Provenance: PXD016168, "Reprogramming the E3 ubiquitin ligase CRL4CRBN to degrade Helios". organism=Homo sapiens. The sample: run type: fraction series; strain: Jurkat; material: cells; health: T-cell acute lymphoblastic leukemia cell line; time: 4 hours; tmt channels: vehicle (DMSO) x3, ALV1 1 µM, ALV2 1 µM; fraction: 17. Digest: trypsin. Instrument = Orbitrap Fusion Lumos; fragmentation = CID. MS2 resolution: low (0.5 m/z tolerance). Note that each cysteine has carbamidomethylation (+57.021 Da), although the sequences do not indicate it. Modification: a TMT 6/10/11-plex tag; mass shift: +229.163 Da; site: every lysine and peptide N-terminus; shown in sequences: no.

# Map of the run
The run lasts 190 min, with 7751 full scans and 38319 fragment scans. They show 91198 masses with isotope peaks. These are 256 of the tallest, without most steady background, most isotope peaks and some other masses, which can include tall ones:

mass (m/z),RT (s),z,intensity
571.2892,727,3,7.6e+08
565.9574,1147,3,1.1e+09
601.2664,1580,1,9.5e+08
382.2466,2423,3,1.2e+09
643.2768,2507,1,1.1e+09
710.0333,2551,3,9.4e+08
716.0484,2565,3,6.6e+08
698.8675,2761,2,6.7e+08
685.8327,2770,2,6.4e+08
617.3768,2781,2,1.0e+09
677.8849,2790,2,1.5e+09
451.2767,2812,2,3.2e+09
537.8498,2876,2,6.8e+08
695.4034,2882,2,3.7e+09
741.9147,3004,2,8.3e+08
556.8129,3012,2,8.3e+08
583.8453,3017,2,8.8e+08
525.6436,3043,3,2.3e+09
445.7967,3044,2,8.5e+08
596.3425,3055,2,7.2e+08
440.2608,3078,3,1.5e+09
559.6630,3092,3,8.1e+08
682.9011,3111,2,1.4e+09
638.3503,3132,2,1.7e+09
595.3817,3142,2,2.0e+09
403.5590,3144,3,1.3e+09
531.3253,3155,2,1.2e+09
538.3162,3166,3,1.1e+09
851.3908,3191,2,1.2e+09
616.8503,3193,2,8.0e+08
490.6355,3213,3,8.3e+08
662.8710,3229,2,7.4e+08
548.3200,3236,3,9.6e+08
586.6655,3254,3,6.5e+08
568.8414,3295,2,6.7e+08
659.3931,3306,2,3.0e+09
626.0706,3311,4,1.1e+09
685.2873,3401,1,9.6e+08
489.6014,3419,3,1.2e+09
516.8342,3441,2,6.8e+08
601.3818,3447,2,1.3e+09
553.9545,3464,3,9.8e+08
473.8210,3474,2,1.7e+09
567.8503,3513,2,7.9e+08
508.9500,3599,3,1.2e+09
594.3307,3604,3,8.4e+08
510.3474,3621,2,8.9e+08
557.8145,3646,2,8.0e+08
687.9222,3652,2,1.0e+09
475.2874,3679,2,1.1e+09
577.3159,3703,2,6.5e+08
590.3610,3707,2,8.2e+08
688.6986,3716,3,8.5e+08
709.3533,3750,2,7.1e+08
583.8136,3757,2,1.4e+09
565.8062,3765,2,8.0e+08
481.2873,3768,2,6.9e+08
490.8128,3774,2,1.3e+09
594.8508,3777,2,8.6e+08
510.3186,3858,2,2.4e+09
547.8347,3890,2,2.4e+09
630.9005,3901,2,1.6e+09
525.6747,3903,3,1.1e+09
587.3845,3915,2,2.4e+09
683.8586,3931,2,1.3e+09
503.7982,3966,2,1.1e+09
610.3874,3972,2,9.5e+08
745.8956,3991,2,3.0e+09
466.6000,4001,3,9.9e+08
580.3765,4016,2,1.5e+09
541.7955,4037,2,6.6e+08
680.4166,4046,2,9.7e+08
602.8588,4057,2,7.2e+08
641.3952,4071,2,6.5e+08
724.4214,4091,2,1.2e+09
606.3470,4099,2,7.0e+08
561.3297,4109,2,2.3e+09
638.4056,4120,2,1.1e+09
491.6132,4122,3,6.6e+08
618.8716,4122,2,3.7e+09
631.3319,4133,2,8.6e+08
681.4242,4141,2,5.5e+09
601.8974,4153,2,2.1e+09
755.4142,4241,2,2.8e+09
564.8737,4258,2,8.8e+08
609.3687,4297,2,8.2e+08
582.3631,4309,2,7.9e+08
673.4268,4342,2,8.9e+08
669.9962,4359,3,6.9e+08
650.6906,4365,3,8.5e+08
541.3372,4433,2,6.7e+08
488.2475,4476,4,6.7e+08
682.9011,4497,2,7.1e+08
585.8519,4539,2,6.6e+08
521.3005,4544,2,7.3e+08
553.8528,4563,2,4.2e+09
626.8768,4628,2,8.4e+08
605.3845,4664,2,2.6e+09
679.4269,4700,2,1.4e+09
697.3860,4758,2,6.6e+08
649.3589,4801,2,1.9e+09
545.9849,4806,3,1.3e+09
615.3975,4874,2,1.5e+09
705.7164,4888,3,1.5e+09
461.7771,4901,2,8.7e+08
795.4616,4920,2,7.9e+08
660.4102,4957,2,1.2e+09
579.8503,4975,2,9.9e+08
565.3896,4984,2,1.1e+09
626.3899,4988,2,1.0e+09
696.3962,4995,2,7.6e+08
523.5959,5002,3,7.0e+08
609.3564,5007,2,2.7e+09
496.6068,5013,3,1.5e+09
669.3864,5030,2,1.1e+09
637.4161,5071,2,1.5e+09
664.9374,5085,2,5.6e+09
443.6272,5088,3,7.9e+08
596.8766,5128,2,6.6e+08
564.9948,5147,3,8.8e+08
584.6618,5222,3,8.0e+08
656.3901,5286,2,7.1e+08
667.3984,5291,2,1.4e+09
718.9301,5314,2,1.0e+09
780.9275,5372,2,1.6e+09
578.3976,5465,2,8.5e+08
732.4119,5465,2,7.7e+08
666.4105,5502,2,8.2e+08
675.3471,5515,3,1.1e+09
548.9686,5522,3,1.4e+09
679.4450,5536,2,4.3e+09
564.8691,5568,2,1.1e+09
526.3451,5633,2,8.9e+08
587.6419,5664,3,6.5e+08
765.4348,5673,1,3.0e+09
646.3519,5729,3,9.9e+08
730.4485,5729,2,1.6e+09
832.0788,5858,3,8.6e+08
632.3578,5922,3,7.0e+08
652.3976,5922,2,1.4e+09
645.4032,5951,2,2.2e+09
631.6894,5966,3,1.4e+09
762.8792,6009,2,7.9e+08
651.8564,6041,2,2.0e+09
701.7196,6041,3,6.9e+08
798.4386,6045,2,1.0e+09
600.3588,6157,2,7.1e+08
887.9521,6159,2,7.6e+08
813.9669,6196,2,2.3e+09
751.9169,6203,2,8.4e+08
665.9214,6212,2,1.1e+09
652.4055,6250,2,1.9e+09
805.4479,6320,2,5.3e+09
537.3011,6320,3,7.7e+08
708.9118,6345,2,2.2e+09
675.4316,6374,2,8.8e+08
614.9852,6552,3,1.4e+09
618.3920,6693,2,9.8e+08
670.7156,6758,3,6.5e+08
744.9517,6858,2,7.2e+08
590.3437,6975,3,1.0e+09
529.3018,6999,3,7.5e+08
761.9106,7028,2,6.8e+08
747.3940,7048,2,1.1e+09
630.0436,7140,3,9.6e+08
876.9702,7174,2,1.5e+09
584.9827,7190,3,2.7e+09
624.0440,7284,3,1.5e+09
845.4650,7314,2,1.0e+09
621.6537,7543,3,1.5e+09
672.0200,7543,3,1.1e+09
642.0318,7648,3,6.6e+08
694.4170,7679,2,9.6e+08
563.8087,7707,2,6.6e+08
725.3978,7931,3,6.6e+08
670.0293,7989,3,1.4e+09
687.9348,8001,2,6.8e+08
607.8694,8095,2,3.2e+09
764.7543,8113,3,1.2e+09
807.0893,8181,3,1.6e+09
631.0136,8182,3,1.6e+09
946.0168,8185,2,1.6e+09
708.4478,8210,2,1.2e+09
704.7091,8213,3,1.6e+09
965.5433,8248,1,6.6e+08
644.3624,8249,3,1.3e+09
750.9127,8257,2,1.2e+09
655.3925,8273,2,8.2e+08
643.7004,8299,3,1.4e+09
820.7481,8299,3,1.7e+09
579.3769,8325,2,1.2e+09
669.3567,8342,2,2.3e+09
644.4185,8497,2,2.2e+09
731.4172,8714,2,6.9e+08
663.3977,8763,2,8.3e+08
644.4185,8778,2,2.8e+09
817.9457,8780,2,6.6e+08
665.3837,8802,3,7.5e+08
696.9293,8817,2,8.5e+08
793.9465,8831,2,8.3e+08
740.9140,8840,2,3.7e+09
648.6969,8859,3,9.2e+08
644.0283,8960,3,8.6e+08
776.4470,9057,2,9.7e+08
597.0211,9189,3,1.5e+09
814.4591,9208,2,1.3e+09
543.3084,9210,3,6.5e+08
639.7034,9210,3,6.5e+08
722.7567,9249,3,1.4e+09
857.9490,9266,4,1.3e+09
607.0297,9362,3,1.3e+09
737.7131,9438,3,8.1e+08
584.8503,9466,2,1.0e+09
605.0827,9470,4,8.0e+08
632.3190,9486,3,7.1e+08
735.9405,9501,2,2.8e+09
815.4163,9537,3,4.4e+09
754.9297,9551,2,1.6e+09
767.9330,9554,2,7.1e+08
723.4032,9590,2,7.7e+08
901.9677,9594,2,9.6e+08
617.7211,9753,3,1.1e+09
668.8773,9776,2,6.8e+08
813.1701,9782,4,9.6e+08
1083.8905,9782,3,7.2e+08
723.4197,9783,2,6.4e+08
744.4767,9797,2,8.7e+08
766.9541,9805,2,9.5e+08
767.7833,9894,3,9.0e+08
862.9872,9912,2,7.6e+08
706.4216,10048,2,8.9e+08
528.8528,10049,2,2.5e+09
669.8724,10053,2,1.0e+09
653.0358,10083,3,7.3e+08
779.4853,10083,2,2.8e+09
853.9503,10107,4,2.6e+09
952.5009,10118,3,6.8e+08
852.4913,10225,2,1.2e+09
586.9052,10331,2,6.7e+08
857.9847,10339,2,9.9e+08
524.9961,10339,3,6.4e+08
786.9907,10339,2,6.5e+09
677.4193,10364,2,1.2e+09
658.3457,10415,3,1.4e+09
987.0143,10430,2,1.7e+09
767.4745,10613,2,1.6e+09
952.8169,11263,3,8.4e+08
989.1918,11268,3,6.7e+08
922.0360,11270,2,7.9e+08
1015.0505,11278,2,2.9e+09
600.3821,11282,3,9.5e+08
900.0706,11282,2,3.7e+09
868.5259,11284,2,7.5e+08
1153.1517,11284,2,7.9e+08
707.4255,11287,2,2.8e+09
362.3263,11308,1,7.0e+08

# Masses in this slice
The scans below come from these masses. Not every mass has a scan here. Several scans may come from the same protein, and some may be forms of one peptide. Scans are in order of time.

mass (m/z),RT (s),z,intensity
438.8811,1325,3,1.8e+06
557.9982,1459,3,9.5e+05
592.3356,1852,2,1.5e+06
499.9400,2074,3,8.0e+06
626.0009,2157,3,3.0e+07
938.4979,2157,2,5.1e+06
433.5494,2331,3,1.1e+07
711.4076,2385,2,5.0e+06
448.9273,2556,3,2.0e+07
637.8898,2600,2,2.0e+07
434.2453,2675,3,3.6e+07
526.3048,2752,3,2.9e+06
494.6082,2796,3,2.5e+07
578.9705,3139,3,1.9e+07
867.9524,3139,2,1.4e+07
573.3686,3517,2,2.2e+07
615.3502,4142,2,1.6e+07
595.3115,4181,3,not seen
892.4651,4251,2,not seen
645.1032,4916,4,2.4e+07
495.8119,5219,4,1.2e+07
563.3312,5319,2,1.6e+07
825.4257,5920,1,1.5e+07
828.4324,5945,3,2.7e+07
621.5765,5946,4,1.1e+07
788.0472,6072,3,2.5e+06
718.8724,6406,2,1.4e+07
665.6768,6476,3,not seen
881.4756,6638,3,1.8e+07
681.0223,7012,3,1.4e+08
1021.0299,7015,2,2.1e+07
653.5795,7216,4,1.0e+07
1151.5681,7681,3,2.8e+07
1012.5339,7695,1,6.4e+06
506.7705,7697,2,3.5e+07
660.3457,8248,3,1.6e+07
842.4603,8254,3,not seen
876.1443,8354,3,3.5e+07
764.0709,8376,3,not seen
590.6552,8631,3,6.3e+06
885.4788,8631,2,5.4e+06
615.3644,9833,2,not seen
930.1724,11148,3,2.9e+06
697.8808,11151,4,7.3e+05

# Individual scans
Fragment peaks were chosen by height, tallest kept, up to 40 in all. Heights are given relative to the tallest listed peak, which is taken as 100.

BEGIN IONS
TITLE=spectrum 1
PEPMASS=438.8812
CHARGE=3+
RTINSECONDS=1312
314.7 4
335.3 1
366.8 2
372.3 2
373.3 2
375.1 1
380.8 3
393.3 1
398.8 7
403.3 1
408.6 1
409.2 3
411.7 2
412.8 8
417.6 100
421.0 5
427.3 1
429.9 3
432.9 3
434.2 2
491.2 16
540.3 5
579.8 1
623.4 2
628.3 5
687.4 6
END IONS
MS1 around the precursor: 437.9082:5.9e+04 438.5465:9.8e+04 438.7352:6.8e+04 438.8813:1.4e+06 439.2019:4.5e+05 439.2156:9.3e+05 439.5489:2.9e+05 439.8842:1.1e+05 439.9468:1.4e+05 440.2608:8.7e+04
Suggested sequence: YFM(+15.99)HGVCR, probability 0.99
Annotation:
* 491.2 = y4
* 412.8 = b4++
* 687.4 = b3
* 628.3 = y5
* 540.3 = b2
* 314.7 = y5++
* 434.2 = y3

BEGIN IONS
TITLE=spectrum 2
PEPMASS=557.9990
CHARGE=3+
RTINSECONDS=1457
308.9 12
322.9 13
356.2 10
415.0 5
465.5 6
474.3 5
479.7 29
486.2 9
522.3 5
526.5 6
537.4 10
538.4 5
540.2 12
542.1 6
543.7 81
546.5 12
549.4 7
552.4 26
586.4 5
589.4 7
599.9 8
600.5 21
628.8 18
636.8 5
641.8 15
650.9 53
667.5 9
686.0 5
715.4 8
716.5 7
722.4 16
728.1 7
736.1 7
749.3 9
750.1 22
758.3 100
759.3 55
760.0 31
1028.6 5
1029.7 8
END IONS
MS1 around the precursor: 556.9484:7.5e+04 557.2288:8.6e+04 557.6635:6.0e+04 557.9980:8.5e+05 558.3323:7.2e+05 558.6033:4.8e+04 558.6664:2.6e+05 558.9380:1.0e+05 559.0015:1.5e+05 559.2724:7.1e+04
Suggested sequence: GKPSEQLTPTR, probability 0.98
Annotation:
* 543.7 = b6++
* 650.9 = b8++
* 479.7 = b5++
* 641.8 = b8-H2O++ or b8-NH3++
* 322.9 = b2++
* 356.2 = y3-NH3
* 749.3 = b10++
* 599.9 = b7++
* 715.4 = y6
* 415.0 = b4++
* 474.3 = y4
* 1028.6 = y9

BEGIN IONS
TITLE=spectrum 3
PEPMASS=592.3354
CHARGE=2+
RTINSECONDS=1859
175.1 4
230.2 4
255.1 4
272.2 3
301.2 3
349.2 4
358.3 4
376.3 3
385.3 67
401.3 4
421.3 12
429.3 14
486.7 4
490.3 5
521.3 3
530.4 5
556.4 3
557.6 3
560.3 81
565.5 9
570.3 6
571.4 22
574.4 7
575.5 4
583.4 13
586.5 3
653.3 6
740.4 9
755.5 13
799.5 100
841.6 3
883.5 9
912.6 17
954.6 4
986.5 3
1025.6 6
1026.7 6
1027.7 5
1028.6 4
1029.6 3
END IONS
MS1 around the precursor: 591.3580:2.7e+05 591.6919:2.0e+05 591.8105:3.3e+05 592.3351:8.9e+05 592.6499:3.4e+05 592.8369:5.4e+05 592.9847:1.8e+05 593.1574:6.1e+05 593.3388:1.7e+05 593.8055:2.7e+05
Suggested sequence: AGAPTGDLPR, probability 0.99
Annotation:
* 799.5 = b7
* 385.3 = y3
* 912.6 = b8
* 429.3 = b3
* 755.5 = y7
* 583.4 = precursor-H2O++
* 883.5 = y9
* 255.1 = y2-NH3
* 175.1 = y1
* 358.3 = b2
* 401.3 = a3
* 301.2 = b1
* 272.2 = y2

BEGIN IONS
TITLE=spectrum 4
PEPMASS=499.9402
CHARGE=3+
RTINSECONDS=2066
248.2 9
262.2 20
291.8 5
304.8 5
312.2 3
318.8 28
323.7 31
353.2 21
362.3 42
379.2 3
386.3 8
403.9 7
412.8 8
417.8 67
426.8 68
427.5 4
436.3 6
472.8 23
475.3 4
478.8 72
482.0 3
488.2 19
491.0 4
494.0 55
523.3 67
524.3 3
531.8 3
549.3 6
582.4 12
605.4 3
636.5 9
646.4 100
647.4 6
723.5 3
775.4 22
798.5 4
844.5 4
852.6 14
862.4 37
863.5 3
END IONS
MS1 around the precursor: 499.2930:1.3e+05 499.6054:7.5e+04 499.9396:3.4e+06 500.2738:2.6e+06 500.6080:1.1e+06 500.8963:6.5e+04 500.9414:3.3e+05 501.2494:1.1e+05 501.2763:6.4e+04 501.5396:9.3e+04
Suggested sequence: VGHLSEPLM(+15.99)NR, probability 0.99
Annotation:
* 646.4 = y5
* 426.8 = b6++
* 417.8 = b6-H2O++
* 523.3 = b3
* 494.0 = precursor-H2O+++
* 362.3 = b5++
* 862.4 = y7
* 323.7 = y5++
* 318.8 = b4++
* 775.4 = y6
* 353.2 = b5-H2O++
* 262.2 = b3++
* 488.2 = y8++
* 852.6 = b6
* 636.5 = b4
* 386.3 = b2
* 647.4 = y5 isotope
* 549.3 = y4
* 436.3 = y3
* 475.3 = b7++
* 844.5 = y7-H2O
* 863.5 = y7 isotope
* 531.8 = b8++
* 723.5 = b5
* 524.3 = b3 isotope
* 605.4 = b9++
* 379.2 = y6-H2O++

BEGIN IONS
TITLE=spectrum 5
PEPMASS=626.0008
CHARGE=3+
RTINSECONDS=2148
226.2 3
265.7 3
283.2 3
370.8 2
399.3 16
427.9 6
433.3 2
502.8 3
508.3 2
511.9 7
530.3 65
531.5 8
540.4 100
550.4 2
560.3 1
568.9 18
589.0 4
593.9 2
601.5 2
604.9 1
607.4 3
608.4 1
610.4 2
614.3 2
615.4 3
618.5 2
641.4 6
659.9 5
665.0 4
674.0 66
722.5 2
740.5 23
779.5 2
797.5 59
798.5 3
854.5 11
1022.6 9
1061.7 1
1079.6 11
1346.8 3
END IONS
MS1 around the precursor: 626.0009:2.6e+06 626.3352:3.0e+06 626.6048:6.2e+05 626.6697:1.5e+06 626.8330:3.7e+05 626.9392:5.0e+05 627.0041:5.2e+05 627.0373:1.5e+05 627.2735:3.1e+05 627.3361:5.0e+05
Suggested sequence: GPQEVGPQGPAVPSGGGR, probability 0.90
Annotation:
* 540.4 = y12++ or b9++
* 674.0 = b12++
* 530.3 = y6
* 797.5 = y9 or b6
* 740.5 = b5
* 568.9 = y13++
* 399.3 = y9++
* 1079.6 = y12 or b9
* 854.5 = y10
* 1022.6 = b8
* 531.5 = y6 isotope
* 511.9 = b8++
* 427.9 = y10++
* 641.4 = b4
* 665.0 = b12-H2O++
* 589.0 = b10++
* 1346.8 = b12
* 265.7 = y6++
* 615.4 = b11-H2O++
* 433.3 = y5

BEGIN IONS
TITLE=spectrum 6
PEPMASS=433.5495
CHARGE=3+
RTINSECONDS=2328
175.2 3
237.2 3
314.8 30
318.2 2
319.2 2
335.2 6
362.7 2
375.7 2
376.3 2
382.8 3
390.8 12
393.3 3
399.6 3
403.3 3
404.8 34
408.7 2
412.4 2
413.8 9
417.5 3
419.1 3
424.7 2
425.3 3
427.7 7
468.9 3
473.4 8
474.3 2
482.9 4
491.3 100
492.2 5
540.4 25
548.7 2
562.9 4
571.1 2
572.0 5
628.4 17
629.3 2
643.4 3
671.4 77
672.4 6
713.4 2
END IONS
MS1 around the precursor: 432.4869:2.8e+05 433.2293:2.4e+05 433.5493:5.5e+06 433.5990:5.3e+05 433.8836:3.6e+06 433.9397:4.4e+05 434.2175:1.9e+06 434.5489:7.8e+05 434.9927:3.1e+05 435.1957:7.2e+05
Relative to scan 1, the neutral mass is about 16.00 Da lighter. Recurring here: that scan's b2, y4, y5 and y5++. Moved by the same mass, divided by the ion's charge: that scan's b3 to 671.4, b4++ to 404.8.
Suggested sequence: YFMHGVCR, probability 0.99
Annotation:
* 491.3 = y4
* 671.4 = b3
* 404.8 = b4++
* 314.8 = y5++
* 540.4 = b2
* 628.4 = y5
* 672.4 = b3 isotope
* 335.2 = y2
* 492.2 = y4 isotope
* 562.9 = b7++
* 482.9 = b6++
* 643.4 = a3
* 393.3 = b1
* 175.2 = y1
* 629.3 = y5 isotope

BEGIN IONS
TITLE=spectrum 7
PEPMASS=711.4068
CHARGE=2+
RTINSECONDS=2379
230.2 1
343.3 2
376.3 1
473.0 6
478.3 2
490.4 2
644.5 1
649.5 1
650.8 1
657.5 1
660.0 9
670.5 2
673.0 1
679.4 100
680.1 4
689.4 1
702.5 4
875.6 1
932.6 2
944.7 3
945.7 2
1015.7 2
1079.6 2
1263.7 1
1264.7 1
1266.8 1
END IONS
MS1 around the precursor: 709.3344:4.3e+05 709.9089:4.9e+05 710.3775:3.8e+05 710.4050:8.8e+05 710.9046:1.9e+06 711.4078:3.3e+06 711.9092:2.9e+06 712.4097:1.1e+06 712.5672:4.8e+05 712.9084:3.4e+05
Suggested sequence: LM(+15.99)GPETTAK, probability 0.90
Annotation:
* 702.5 = precursor-H2O++
* 932.6 = y7
* 343.3 = b1
* 490.4 = b2
* 376.3 = y1

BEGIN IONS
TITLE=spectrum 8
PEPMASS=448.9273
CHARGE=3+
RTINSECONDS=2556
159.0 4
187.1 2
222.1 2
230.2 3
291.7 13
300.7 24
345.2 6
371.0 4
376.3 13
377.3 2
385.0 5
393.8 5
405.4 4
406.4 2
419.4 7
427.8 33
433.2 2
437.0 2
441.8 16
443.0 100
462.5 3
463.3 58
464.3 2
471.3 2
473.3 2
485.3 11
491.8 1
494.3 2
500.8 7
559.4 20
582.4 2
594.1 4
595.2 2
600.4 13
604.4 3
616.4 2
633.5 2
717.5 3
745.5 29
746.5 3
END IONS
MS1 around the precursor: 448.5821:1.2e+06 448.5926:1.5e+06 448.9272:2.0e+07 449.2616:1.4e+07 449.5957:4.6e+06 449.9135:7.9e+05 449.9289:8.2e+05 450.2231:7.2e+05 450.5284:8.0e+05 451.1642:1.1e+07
Suggested sequence: DTLWHSK, probability 0.99
Annotation:
* 443.0 = precursor-H2O+++
* 463.3 = y2
* 745.5 = b4
* 300.7 = y3++ or y5+++
* 559.4 = b3
* 376.3 = y1
* 600.4 = y3
* 485.3 = b6++
* 500.8 = y6++
* 345.2 = b1
* 393.8 = y4++
* 746.5 = b4 isotope
* 464.3 = y2 isotope
* 377.3 = y1 isotope

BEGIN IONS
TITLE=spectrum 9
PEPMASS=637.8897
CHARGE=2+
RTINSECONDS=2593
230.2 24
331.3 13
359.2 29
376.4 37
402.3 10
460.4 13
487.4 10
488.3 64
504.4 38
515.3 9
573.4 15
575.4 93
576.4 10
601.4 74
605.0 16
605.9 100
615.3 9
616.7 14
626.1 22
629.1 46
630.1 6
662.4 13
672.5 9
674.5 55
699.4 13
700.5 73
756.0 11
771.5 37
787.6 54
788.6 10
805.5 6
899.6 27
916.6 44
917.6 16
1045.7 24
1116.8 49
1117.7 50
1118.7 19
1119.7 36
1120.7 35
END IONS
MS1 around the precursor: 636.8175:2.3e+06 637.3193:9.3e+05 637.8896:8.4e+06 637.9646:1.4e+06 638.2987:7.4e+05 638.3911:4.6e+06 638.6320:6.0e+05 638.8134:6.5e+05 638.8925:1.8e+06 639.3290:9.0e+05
Suggested sequence: EELVAQK, probability 0.99
Annotation:
* 575.4 = y3
* 601.4 = b3
* 700.5 = b4
* 488.3 = b2
* 674.5 = y4
* 787.6 = y5
* 629.1 = precursor-H2O++
* 916.6 = y6
* 504.4 = y2
* 376.4 = y1
* 771.5 = b5
* 359.2 = b1
* 899.6 = b6
* 917.6 = y6 isotope
* 573.4 = a3
* 460.4 = a2
* 331.3 = a1
* 576.4 = y3 isotope
* 788.6 = y5 isotope
* 487.4 = y2-NH3
* 672.5 = a4

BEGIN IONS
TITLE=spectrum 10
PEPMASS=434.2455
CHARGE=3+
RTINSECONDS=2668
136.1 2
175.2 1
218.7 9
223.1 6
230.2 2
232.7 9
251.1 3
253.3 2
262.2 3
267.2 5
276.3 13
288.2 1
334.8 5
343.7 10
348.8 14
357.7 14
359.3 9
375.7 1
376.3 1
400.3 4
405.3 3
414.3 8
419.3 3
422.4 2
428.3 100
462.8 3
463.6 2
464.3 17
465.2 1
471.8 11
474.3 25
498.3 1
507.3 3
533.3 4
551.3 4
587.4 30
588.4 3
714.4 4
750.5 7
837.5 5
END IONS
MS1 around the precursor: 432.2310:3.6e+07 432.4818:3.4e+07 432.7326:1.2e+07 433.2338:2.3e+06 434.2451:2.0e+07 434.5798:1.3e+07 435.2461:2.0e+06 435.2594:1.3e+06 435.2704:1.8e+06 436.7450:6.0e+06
Suggested sequence: PHSYLDAIR, probability 0.99
Annotation:
* 428.3 = precursor-H2O+++
* 587.4 = y5
* 474.3 = y4
* 464.3 = b2
* 348.8 = b4-H2O++
* 357.7 = b4++
* 276.3 = b3++
* 471.8 = b6++
* 359.3 = y3
* 232.7 = b2++
* 414.3 = b5++
* 750.5 = y6
* 837.5 = y7
* 551.3 = b3
* 714.4 = b4
* 533.3 = b3-H2O
* 507.3 = b7++
* 419.3 = y7++
* 462.8 = b6-H2O++
* 588.4 = y5 isotope
* 405.3 = b5-H2O++
* 136.1 = immonium Y
* 465.2 = b2 isotope
* 175.2 = y1
* 288.2 = y2

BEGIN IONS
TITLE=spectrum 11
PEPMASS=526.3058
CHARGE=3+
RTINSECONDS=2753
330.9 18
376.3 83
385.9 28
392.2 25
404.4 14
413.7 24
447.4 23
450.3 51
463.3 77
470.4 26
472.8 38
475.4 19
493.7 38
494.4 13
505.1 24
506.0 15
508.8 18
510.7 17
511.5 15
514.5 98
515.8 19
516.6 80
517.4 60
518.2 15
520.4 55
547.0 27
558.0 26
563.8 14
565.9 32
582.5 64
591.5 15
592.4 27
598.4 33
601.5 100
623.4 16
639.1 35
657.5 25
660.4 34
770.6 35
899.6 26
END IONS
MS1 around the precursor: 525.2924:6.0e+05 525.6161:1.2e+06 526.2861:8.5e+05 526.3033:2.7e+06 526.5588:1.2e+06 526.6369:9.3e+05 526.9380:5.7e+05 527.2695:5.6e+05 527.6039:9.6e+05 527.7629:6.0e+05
Suggested sequence: ENLAIESQSK, probability 0.99
Annotation:
* 601.5 = b9++
* 376.3 = y1
* 463.3 = y2
* 520.4 = precursor-H2O+++
* 450.3 = b6++
* 493.7 = b7++
* 770.6 = b5
* 385.9 = b5++
* 592.4 = b9-H2O++
* 558.0 = b8++
* 899.6 = b6
* 657.5 = b4
* 591.5 = y3
* 404.4 = y5++

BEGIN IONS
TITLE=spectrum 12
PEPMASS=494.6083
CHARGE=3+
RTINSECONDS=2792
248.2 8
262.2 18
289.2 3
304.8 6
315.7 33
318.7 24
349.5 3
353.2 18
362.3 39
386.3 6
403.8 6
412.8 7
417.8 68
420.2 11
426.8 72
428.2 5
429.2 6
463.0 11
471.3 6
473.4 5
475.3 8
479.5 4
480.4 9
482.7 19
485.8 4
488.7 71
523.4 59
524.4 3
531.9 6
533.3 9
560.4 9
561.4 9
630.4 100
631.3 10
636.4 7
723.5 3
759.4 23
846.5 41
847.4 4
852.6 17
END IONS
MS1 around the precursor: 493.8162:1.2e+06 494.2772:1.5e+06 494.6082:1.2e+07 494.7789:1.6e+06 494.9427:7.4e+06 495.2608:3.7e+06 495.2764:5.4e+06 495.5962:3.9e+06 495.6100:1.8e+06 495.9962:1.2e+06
Compared with scan 4, this peptide measures about 16.00 Da lighter. Recurring here: that scan's b4, b4++, b5, b5++, b6, b6++, b7++ and b8++. Moved by the same mass, divided by the ion's charge: scan 4's y3 to 420.2, y4 to 533.3, y5 to 630.4, y5++ to 315.7, y6 to 759.4.
Suggested sequence: VGHLSEPLMNR, probability 0.99
Annotation:
* 630.4 = y5
* 426.8 = b6++
* 488.7 = precursor-H2O+++
* 417.8 = b6-H2O++
* 523.4 = b3
* 846.5 = y7
* 362.3 = b5++
* 315.7 = y5++
* 318.7 = b4++
* 759.4 = y6
* 353.2 = b5-H2O++
* 262.2 = b3++
* 852.6 = b6
* 420.2 = y3
* 631.3 = y5 isotope
* 480.4 = y8++
* 533.3 = y4
* 475.3 = b7++
* 636.4 = b4
* 386.3 = b2
* 471.3 = y8-H2O++
* 531.9 = b8++
* 847.4 = y7 isotope
* 289.2 = y2
* 723.5 = b5
* 524.4 = b3 isotope

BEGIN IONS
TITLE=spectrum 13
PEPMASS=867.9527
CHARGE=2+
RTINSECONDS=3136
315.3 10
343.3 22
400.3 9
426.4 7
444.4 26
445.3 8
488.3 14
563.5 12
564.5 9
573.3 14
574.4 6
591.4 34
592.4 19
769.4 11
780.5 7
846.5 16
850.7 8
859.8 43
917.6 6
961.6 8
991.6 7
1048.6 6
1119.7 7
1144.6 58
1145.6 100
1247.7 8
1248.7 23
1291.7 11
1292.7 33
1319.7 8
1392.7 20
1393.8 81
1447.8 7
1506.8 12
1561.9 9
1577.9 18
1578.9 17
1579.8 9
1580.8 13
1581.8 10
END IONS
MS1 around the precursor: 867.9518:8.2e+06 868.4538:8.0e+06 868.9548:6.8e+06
Suggested sequence: ITFPSSQQEAQNR, probability 0.90
Annotation:
* 1144.6 = y10
* 591.4 = b3
* 444.4 = b2
* 343.3 = b1
* 1392.7 = y12
* 488.3 = y4
* 563.5 = a3
* 1291.7 = y11
* 315.3 = a1
* 400.3 = y3-NH3
* 445.3 = b2 isotope
* 1247.7 = b9
* 426.4 = b2-H2O

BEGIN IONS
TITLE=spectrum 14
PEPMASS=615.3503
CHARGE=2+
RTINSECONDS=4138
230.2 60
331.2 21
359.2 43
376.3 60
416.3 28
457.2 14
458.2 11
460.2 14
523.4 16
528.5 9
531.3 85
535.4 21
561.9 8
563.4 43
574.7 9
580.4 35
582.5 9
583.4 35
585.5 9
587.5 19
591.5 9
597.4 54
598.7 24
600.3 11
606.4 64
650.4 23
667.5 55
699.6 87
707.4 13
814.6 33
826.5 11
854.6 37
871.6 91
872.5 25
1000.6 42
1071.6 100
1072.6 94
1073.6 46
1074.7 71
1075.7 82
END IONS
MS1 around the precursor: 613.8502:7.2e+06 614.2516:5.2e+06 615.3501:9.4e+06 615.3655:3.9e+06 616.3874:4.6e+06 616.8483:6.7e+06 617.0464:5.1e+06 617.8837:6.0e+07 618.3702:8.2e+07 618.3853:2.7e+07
Suggested sequence: EGFSGFK, probability 0.99
Annotation:
* 871.6 = y6
* 606.4 = precursor-H2O++
* 376.3 = y1
* 667.5 = y4
* 563.4 = b3
* 359.2 = b1
* 854.6 = b6
* 580.4 = y3
* 814.6 = y5
* 416.3 = b2
* 872.5 = y6 isotope
* 650.4 = b4
* 331.2 = a1
* 535.4 = a3
* 523.4 = y2
* 707.4 = b5
* 826.5 = a6

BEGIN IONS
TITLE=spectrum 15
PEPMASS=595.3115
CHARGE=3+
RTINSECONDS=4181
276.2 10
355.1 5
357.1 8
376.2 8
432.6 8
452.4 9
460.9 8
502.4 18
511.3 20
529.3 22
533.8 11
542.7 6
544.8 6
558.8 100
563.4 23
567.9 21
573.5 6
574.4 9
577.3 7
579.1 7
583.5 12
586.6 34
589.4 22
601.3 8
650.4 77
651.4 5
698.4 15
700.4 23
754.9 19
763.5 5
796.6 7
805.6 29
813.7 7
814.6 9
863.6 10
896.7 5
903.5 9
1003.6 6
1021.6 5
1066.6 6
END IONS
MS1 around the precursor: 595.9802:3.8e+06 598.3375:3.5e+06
Suggested sequence: EGGQVYGTLGGM(+15.99)LTR, probability 0.99
Annotation:
* 558.8 = b9-H2O++
* 650.4 = y6
* 805.6 = b14++
* 700.4 = b5
* 589.4 = precursor-H2O+++
* 567.9 = b9++
* 511.3 = b8++
* 754.9 = b13++
* 502.4 = b8-H2O++
* 698.4 = b12++
* 583.5 = y11-H2O++
* 533.8 = y10-H2O++
* 863.6 = b6
* 276.2 = y2
* 903.5 = y9-H2O or b7-NH3
* 601.3 = b4
* 460.9 = b7++
* 796.6 = b14-H2O++
* 542.7 = y10++
* 1003.6 = b8-H2O
* 1066.6 = y10-H2O
* 651.4 = y6 isotope
* 1021.6 = b8
* 763.5 = y7

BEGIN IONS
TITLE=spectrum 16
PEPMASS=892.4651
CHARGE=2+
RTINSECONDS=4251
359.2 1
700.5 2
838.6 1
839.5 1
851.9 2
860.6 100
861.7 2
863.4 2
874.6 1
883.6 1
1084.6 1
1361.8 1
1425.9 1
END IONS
Suggested sequence: EGGQVYGTLGGM(+15.99)LTR, probability 0.60
Annotation:
* 700.5 = b5
* 359.2 = b1

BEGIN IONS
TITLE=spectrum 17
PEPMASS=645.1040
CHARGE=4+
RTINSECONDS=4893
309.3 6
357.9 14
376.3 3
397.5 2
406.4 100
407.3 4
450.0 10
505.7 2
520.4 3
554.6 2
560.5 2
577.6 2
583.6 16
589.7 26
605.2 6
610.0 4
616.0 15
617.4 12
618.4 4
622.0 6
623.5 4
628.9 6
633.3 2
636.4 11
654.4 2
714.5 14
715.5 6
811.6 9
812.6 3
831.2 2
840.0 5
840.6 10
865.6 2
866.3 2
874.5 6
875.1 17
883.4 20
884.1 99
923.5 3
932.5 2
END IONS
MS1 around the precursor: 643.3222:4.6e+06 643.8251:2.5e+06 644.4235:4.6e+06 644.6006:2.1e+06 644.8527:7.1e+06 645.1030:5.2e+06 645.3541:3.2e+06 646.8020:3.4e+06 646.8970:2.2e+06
Suggested sequence: DFVAPHLAQPTGSQSPPPGSK isolated at M+1, probability 0.99
Annotation:
* 406.4 = y6++
* 883.4 = b15++
* 357.9 = y5++
* 714.5 = y5
* 617.4 = y4
* 636.4 = y11++
* 450.0 = y7++
* 811.6 = y6
* 309.3 = y4++
* 715.5 = y5 isotope
* 840.0 = b14++
* 618.4 = y4 isotope
* 812.6 = y6 isotope
* 520.4 = y3
* 376.3 = y1

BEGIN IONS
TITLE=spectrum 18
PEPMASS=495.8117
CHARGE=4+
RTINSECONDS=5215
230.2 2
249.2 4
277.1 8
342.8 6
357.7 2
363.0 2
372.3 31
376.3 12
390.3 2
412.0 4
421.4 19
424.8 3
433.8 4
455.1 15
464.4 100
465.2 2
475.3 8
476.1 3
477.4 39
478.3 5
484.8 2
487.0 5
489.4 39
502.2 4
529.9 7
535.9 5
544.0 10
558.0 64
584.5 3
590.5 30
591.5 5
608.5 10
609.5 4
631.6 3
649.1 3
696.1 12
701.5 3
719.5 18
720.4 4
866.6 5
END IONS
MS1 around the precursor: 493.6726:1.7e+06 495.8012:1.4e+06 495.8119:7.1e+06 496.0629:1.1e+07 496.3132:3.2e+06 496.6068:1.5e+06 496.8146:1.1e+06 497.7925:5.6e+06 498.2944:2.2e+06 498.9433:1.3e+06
Suggested sequence: PKPPVHFEITK, probability 0.99
Annotation:
* 464.4 = b8+++
* 558.0 = b6++
* 477.4 = y2
* 489.4 = b5++
* 372.3 = b6+++
* 590.5 = y3
* 421.4 = b7+++
* 719.5 = y4
* 696.1 = b8++
* 376.3 = y1
* 342.8 = b2++
* 478.3 = y2 isotope
* 866.6 = y5
* 433.8 = y5++
* 720.4 = y4 isotope
* 631.6 = b7++
* 424.8 = y5-H2O++
* 649.1 = y9++
* 701.5 = y4-H2O

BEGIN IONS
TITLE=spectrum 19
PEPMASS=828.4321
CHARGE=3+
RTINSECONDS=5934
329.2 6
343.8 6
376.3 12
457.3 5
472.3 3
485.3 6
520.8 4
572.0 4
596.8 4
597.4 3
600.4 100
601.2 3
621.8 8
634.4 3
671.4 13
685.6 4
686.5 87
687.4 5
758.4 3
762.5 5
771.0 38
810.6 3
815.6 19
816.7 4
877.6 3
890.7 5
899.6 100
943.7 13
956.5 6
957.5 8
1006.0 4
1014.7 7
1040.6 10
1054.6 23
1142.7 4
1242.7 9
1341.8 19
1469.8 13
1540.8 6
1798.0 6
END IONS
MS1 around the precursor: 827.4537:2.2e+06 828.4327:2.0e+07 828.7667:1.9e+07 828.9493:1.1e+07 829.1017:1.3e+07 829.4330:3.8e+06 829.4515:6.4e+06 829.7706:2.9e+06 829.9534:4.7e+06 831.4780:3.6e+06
Suggested sequence: QLYQDYSDVQAQEPNVK, probability 0.99
Annotation:
* 899.6 = b13++
* 686.5 = y4
* 771.0 = b11++
* 1054.6 = b16++ or y16-H2O++
* 1341.8 = b9
* 815.6 = y5
* 671.4 = b9++
* 943.7 = y6
* 1469.8 = b10
* 376.3 = y1
* 1040.6 = b6
* 1242.7 = b8
* 621.8 = b8++ or y9++
* 1014.7 = y7
* 1540.8 = b11
* 1798.0 = b13
* 343.8 = y4++
* 762.5 = b4
* 687.4 = y4 isotope
* 890.7 = b13-H2O++
* 520.8 = b6++
* 572.0 = y8++
* 1142.7 = y8
* 816.7 = y5 isotope
* 877.6 = b5
* 472.3 = y6++
* 634.4 = b3

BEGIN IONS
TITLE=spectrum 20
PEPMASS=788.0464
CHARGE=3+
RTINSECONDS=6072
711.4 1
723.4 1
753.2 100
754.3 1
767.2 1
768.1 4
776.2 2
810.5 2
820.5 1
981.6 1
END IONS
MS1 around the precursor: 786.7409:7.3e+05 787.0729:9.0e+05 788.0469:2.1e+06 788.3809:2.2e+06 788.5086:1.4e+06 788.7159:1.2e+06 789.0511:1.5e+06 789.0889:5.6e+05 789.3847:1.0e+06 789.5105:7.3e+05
Suggested sequence: VMNM(+15.99)EESNN(+0.98)GSLSAEFK, probability 0.25 / VM(+15.99)NMEESNN(+0.98)GSLSAEFK, probability 0.25
These differ only in where the modification sits.
Annotation (top candidate):
* 768.1 = b12-H2O++

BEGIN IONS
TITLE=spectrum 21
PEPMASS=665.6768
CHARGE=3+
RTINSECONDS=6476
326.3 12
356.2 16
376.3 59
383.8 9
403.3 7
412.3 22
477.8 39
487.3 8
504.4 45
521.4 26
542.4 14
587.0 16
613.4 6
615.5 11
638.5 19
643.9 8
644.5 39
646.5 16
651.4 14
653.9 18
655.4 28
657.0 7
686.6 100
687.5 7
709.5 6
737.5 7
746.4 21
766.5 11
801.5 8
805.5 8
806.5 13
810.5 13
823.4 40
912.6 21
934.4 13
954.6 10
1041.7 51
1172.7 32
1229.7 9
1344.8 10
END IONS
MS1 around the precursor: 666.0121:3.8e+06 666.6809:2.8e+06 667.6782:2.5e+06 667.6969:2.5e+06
Suggested sequence: LETLPEEMGDM(+15.99)QK, probability 0.99
Annotation:
* 686.6 = b4
* 376.3 = y1
* 1041.7 = b7
* 504.4 = y2
* 823.4 = y5
* 477.8 = y6++
* 1172.7 = b8
* 655.4 = y9++
* 521.4 = b7++
* 412.3 = y5++
* 912.6 = b6
* 746.4 = b11++
* 646.5 = y9-H2O++
* 587.0 = b8++
* 542.4 = y7++
* 651.4 = y3
* 806.5 = y5-NH3
* 810.5 = b12++
* 326.3 = y3++
* 766.5 = y4
* 615.5 = b9++
* 1344.8 = b10
* 954.6 = y6
* 1229.7 = b9
* 383.8 = y4++
* 805.5 = y5-H2O
* 487.3 = y2-NH3
* 801.5 = b12-H2O++
* 403.3 = y5-H2O++
* 737.5 = b11-H2O++
* 687.5 = b4 isotope

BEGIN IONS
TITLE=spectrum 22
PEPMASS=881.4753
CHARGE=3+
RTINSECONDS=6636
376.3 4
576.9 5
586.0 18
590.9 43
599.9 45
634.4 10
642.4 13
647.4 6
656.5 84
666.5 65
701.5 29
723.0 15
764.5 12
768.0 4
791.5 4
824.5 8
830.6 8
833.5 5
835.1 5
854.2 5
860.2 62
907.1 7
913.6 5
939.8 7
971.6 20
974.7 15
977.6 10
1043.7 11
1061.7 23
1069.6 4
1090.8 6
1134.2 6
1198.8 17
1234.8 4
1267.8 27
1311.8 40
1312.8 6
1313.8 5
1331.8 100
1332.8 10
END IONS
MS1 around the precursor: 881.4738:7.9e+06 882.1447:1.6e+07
Suggested sequence: TSSATSPISHLPGSLM(+15.99)EPVEK, probability 0.99
Annotation:
* 1331.8 = y10
* 656.5 = b11++ or y16+++
* 666.5 = y10++
* 599.9 = b10++
* 590.9 = b10-H2O++
* 1311.8 = b11
* 701.5 = y4
* 1061.7 = b9
* 971.6 = b17++
* 1198.8 = b10
* 723.0 = y11++
* 974.7 = b8
* 764.5 = b6
* 1043.7 = b9-H2O
* 1332.8 = y10 isotope
* 977.6 = y6
* 830.6 = y5
* 824.5 = b15-H2O++
* 907.1 = b16++
* 647.4 = b11-H2O++
* 1312.8 = b11 isotope
* 1090.8 = y7
* 1134.2 = b20++
* 835.1 = y13++
* 768.0 = b14-H2O++
* 1234.8 = y9
* 376.3 = y1
* 791.5 = y12++

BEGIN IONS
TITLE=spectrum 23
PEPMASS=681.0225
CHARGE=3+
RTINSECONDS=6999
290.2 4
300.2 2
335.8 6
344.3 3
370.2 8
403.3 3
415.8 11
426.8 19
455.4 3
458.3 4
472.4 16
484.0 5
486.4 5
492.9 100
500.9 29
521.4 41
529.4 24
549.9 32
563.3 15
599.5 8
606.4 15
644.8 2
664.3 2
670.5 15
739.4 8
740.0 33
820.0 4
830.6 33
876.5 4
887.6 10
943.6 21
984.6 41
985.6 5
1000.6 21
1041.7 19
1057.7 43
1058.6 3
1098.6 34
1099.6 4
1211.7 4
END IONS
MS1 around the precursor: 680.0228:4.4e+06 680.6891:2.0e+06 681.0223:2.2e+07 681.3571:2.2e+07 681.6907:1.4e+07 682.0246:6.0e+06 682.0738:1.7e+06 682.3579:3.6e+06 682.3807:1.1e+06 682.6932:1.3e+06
Suggested sequence: QQIACIGGPPNICLDR, probability 0.99
Annotation:
* 492.9 = y8++
* 1057.7 = b8
* 521.4 = y9++
* 984.6 = y8
* 1098.6 = y10
* 740.0 = b12++
* 830.6 = b5
* 549.9 = y10++
* 500.9 = b7++
* 529.4 = b8++
* 1000.6 = b7
* 943.6 = b6
* 1041.7 = y9
* 472.4 = b6++
* 606.4 = y11++
* 670.5 = b4
* 563.3 = y4
* 415.8 = b5++
* 887.6 = y7
* 599.5 = b3
* 335.8 = b4++
* 484.0 = y8-H2O++
* 985.6 = y8 isotope
* 486.4 = b2
* 876.5 = b14++
* 290.2 = y2
* 1211.7 = y11
* 458.3 = a2
* 1099.6 = y10 isotope
* 820.0 = b13++
* 1058.6 = b8 isotope
* 403.3 = y3
* 300.2 = b3++

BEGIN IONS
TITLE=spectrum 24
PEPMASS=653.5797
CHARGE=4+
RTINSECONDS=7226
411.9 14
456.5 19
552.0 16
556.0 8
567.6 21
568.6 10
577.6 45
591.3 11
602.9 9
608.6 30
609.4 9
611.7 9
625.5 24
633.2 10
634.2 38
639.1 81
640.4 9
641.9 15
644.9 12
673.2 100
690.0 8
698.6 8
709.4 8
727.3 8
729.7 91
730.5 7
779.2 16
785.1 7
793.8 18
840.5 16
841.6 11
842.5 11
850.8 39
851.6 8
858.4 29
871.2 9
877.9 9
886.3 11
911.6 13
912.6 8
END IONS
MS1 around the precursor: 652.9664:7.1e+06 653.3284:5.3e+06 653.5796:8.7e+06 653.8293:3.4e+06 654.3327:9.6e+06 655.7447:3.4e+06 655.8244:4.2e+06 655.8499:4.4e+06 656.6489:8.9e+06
Suggested sequence: SCYSLANQLELNPDFSRPNR isolated at M+1, probability 0.85
Annotation:
* 673.2 = y11++
* 729.7 = y12++
* 850.8 = y14++
* 608.6 = y10++
* 793.8 = y13++
* 840.5 = b5
* 911.6 = b6
* 886.3 = y15++
* 841.6 = b5 isotope
* 591.3 = y15+++
* 640.4 = b3
* 727.3 = b4
* 698.6 = b10++
* 912.6 = b6 isotope

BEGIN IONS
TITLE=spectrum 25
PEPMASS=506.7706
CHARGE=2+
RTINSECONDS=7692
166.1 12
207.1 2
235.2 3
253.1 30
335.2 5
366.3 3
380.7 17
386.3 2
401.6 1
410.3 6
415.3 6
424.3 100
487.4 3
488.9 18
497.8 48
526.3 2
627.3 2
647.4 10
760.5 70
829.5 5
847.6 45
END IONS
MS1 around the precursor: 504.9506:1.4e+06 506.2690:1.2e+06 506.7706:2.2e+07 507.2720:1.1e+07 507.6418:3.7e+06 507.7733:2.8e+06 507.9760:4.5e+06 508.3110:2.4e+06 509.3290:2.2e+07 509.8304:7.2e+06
Suggested sequence: GVTCLSF, probability 0.99
Annotation:
* 760.5 = b5
* 497.8 = precursor-H2O++
* 847.6 = b6
* 253.1 = y2
* 166.1 = y1
* 647.4 = b4
* 829.5 = b6-H2O
* 366.3 = y3
* 487.4 = b3
* 235.2 = y2-H2O
* 526.3 = y4
* 386.3 = b2
* 627.3 = y5

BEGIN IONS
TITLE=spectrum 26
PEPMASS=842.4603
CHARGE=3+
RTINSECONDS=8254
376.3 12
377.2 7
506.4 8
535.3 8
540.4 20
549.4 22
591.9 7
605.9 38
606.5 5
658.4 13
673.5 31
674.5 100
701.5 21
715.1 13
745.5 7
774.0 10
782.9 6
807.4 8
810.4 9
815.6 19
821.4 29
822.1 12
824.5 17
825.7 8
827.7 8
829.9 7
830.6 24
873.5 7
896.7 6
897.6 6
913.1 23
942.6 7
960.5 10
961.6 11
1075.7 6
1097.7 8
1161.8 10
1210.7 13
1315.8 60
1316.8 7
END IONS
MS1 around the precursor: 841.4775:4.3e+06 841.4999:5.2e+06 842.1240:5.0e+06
Compared with scan 22, this peptide measures about 117.05 Da lighter. Recurring here: scan 22's y4 and y5. Moved by the same mass, divided by the ion's charge: scan 22's b17++ to 913.1 (b16++ here), b20++ to 1075.7 (b19++ here).
Suggested sequence: SSATSPISHLPGSLMEPVEK, probability 0.90
Annotation:
* 1315.8 = y10
* 605.9 = b10++
* 830.6 = y5
* 913.1 = b16++
* 549.4 = b9++
* 701.5 = y4
* 540.4 = b9-H2O++
* 1210.7 = b10
* 658.4 = y10++
* 715.1 = y11++
* 376.3 = y1 or a2
* 961.6 = y6
* 960.5 = b8
* 774.0 = b14-H2O++
* 1161.8 = y8
* 1097.7 = b9
* 1316.8 = y10 isotope
* 942.6 = b8-H2O
* 873.5 = b7
* 782.9 = b14++
* 1075.7 = b19++

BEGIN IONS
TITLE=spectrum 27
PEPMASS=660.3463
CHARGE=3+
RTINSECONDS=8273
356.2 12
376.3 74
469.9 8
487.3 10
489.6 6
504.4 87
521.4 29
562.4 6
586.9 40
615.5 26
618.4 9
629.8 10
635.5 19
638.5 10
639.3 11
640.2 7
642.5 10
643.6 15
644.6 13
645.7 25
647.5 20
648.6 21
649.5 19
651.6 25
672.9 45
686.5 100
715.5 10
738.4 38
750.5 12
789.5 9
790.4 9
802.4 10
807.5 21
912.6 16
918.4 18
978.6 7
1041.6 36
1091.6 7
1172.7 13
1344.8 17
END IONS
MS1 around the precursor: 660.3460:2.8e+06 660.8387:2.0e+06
Against scan 21, the neutral mass is about 15.99 Da lighter. Recurring here: that scan's b7, b7++, b8, b8++, b9++, b10, y1 and y2. Moved by the same mass, divided by the ion's charge: scan 21's b11++ to 738.4, b12++ to 802.4, y3 to 635.5, y4 to 750.5, y5 to 807.5.
Suggested sequence: LETLPEEMGDMQK, probability 0.99
Annotation:
* 686.5 = b4
* 504.4 = y2
* 376.3 = y1
* 672.9 = b10++
* 586.9 = b8++
* 738.4 = b11++
* 1041.6 = b7
* 521.4 = b7++
* 615.5 = b9++
* 807.5 = y5
* 647.5 = y9++
* 635.5 = y3
* 1344.8 = b10
* 912.6 = b6
* 1172.7 = b8
* 750.5 = y4
* 802.4 = b12++
* 638.5 = y9-H2O++
* 487.3 = y2-NH3
* 618.4 = y3-NH3
* 790.4 = y5-NH3
* 789.5 = y5-H2O
* 469.9 = y6++

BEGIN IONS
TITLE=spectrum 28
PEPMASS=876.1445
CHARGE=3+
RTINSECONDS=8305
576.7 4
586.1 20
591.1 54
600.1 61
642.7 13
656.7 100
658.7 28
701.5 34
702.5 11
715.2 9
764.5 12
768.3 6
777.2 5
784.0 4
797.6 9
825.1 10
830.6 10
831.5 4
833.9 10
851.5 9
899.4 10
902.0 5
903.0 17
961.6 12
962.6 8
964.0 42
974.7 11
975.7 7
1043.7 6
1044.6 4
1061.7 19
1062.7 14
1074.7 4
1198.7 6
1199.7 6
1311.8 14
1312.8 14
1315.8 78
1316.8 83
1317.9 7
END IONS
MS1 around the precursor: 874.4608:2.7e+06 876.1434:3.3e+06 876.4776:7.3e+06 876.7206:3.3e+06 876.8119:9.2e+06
Against scan 22, the neutral mass is about 15.99 Da lighter. Shared peaks include that scan's b6, b8, b10, b10++, b11, y4 and y5. Moved by the same mass, divided by the ion's charge: scan 22's b16++ to 899.4, b17++ to 964.0, y6 to 961.6, y7 to 1074.7, y10 to 1315.8.
Suggested sequence: TSSATSPISHLPGSLMEPVEK, probability 0.99
Annotation:
* 656.7 = b11++
* 1315.8 = y10
* 600.1 = b10++
* 591.1 = b10-H2O++
* 964.0 = b17++
* 701.5 = y4
* 658.7 = y10++
* 1312.8 = b11 isotope
* 1311.8 = b11
* 764.5 = b6
* 961.6 = y6
* 702.5 = y4 isotope
* 974.7 = b8
* 830.6 = y5
* 833.9 = b15++
* 899.4 = b16++
* 715.2 = y11++
* 962.6 = y6 isotope
* 1198.7 = b10
* 1043.7 = b9-H2O
* 1199.7 = b10 isotope
* 777.2 = b14++
* 831.5 = y5 isotope
* 1044.6 = b9-H2O isotope
* 1074.7 = y7

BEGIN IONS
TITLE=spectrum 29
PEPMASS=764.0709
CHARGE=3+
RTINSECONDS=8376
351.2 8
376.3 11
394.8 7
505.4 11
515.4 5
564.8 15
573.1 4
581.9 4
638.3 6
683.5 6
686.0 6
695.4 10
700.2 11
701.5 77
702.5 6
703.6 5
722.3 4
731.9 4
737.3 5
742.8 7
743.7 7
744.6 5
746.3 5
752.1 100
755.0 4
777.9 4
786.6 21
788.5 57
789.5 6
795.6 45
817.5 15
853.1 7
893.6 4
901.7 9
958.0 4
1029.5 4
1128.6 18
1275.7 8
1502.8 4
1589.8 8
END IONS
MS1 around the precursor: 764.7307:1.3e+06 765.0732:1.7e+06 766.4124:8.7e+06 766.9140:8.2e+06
Suggested sequence: TDAGENPDVFNLSPVEK, probability 0.99
Annotation:
* 752.1 = b12++
* 701.5 = y4
* 788.5 = y5
* 795.6 = b13++
* 786.6 = b13-H2O++
* 1128.6 = b9
* 817.5 = b6
* 564.8 = b9++
* 376.3 = y1
* 505.4 = y2
* 695.4 = b11++
* 901.7 = y6
* 1589.8 = b13
* 351.2 = y4++
* 1275.7 = b10
* 394.8 = y5++
* 702.5 = y4 isotope
* 683.5 = y4-H2O
* 638.3 = b10++
* 515.4 = b8++
* 573.1 = y8-H2O++
* 1029.5 = b8
* 893.6 = b15++
* 1502.8 = b12
* 958.0 = b16++
* 581.9 = y8++

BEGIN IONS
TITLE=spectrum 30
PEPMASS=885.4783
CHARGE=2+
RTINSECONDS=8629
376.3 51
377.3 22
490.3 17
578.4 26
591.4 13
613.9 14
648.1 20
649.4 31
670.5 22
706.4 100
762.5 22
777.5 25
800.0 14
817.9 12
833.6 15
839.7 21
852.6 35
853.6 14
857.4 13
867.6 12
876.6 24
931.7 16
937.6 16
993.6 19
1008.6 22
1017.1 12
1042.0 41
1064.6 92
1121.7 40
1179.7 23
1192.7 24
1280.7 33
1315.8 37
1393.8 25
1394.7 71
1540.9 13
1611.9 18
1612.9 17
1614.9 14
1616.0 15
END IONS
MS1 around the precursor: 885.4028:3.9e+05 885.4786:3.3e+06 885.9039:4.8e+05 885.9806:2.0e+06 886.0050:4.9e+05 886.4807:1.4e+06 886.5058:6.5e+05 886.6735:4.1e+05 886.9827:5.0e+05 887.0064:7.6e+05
Suggested sequence: FLTDACALASDK, probability 0.99
Annotation:
* 706.4 = b4
* 1064.6 = y8
* 1394.7 = b11
* 376.3 = y1
* 1121.7 = b8
* 1280.7 = y10
* 649.4 = y4
* 578.4 = y3
* 777.5 = b5
* 1393.8 = y11
* 876.6 = precursor-H2O++
* 1192.7 = b9
* 1179.7 = y9
* 762.5 = y5
* 1008.6 = b7
* 377.3 = b1
* 993.6 = y7
* 490.3 = b2
* 937.6 = b6
* 833.6 = y6
* 591.4 = b3

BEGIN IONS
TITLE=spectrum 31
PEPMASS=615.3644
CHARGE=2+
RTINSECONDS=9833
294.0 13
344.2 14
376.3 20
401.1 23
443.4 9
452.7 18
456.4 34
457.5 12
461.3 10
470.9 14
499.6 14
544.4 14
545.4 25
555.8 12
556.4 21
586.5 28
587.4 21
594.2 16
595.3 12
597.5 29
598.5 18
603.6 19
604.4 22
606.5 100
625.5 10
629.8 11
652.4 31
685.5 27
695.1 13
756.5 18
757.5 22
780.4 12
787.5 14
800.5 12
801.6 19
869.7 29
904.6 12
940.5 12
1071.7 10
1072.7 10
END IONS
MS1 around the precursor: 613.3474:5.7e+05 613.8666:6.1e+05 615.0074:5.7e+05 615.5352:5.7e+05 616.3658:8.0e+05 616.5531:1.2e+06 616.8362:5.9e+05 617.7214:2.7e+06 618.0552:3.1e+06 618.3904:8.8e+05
Suggested sequence: NVLEALWR, probability 0.99
Annotation:
* 606.5 = precursor-H2O++
* 456.4 = y3-H2O
* 869.7 = b6
* 685.5 = b4
* 545.4 = y4
* 556.4 = b3
* 756.5 = b5
* 344.2 = b1 or y2-NH3
* 787.5 = y6
* 457.5 = y3-H2O isotope
* 443.4 = b2

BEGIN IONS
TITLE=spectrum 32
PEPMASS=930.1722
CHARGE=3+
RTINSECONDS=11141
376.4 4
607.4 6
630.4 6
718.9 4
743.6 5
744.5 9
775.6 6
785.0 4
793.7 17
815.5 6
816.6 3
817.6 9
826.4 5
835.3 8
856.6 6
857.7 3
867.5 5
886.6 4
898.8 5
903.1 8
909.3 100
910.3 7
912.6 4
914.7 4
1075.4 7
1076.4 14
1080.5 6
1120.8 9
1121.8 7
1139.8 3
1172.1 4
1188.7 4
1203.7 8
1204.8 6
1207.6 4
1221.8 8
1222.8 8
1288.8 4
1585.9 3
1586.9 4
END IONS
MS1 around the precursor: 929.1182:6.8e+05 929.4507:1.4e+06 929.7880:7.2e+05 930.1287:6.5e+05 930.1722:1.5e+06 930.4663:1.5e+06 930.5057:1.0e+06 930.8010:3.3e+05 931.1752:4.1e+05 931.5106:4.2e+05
Suggested sequence: LATDLLSLM(+15.99)PSLTSGEVAHCAK, probability 0.90
Annotation:
* 793.7 = y13++
* 744.5 = y4
* 1203.7 = b9
* 607.4 = y3
* 630.4 = b4
* 856.6 = b6
* 1204.8 = b9 isotope
* 815.5 = y5
* 743.6 = b5
* 376.4 = y1
* 1288.8 = y10
* 857.7 = b6 isotope
* 816.6 = y5 isotope
* 1585.9 = y13

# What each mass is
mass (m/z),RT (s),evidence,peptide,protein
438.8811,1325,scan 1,YFM(+15.99)HGVCR,MKRN2
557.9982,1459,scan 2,GKPSEQLTPTR,GSE1
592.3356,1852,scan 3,AGAPTGDLPR,PSMB9
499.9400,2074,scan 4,VGHLSEPLM(+15.99)NR,TBRG4
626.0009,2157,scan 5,GPQEVGPQGPAVPSGGGR,CHTF18
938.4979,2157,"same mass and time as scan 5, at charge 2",GPQEVGPQGPAVPSGGGR,CHTF18
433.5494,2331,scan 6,YFMHGVCR,MKRN2
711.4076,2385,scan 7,LM(+15.99)GPETTAK,AGL
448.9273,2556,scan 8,DTLWHSK,ERBIN
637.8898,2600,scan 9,EELVAQK,GSE1
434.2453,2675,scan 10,PHSYLDAIR,MKRN2
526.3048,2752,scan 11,ENLAIESQSK,CENPU
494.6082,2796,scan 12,VGHLSEPLMNR,TBRG4
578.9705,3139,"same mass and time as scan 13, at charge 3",ITFPSSQQEAQNR,CHTF18
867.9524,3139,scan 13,ITFPSSQQEAQNR,CHTF18
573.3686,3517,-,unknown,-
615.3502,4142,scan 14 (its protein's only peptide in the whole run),EGFSGFK,FBH1 (rests on one peptide)
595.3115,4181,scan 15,EGGQVYGTLGGM(+15.99)LTR,PSMB9
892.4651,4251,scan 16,EGGQVYGTLGGM(+15.99)LTR (uncertain),"PSMB9, if the peptide is right"
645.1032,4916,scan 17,DFVAPHLAQPTGSQSPPPGSK isolated at M+1,TBRG4
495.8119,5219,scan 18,PKPPVHFEITK,ARHGAP35
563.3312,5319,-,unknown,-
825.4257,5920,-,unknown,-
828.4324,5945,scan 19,QLYQDYSDVQAQEPNVK,CENPU
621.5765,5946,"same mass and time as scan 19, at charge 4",QLYQDYSDVQAQEPNVK,CENPU
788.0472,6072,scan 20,VMNM(+15.99)EESNN(+0.98)GSLSAEFK (only a guess),"STAT3, if the peptide is right"
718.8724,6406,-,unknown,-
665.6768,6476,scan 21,LETLPEEMGDM(+15.99)QK,ERBIN
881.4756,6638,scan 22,TSSATSPISHLPGSLM(+15.99)EPVEK,TBRG4
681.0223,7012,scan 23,QQIACIGGPPNICLDR,STAT3
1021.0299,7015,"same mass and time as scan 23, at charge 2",QQIACIGGPPNICLDR,STAT3
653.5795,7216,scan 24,SCYSLANQLELNPDFSRPNR isolated at M+1,AGL
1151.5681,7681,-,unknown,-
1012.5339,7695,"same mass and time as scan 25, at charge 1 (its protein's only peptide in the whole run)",GVTCLSF,SMU1 (rests on one peptide)
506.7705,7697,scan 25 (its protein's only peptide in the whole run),GVTCLSF,SMU1 (rests on one peptide)
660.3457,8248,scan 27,LETLPEEMGDMQK,ERBIN
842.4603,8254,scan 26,SSATSPISHLPGSLMEPVEK,TBRG4
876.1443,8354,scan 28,TSSATSPISHLPGSLMEPVEK,TBRG4
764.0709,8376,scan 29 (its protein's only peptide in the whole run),TDAGENPDVFNLSPVEK,PITPNM2 (rests on one peptide)
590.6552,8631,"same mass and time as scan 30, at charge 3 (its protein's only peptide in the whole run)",FLTDACALASDK,TLNRD1 (rests on one peptide)
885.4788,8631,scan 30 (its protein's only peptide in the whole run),FLTDACALASDK,TLNRD1 (rests on one peptide)
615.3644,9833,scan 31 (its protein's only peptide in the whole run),NVLEALWR,SLC25A28 (rests on one peptide)
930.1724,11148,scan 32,LATDLLSLM(+15.99)PSLTSGEVAHCAK,TBRG4
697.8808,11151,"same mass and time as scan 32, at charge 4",LATDLLSLM(+15.99)PSLTSGEVAHCAK,TBRG4

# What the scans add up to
- Scans 1, 6 and 10: 2 peptides of E3 ubiquitin-protein ligase makorin-2 (MKRN2, Q9H000). These scans cover residues 10-17 and 144-152 of its 416 residues.
- Scans 2 and 9: 2 peptides of Genetic suppressor element 1 (GSE1, Q14687). These scans cover residues 426-436 and 808-814 of its 1217 residues.
- Scans 3 and 15: 2 peptides of Proteasome subunit beta type-9 (PSMB9, P28065). These scans cover residues 4-13 and 127-141 of its 219 residues. Scan 16 may belong here too.
- Scans 4, 12, 17, 22, 26, 28 and 32: 5 peptides of FAST kinase domain-containing protein 4 (TBRG4, Q969Z0). These scans cover residues 40-60, 231-241, 316-337 and 539-559 of its 631 residues.
- Scans 5 and 13: 2 peptides of Chromosome transmission fidelity protein 18 homolog (CHTF18, Q8WVB6). These scans cover residues 456-473 and 717-729 of its 975 residues.
- Scans 7 and 24: 2 peptides of Glycogen debranching enzyme (AGL, P35573). These scans cover residues 171-190 and 1468-1476 of its 1532 residues.
- Scans 8, 21 and 27: 2 peptides of Erbin (ERBIN, Q96RT1). These scans cover residues 357-369 and 989-995 of its 1412 residues.
- Scans 11 and 19: 2 peptides of Centromere protein U (CENPU, Q71F23). These scans cover residues 198-207 and 363-379 of its 418 residues.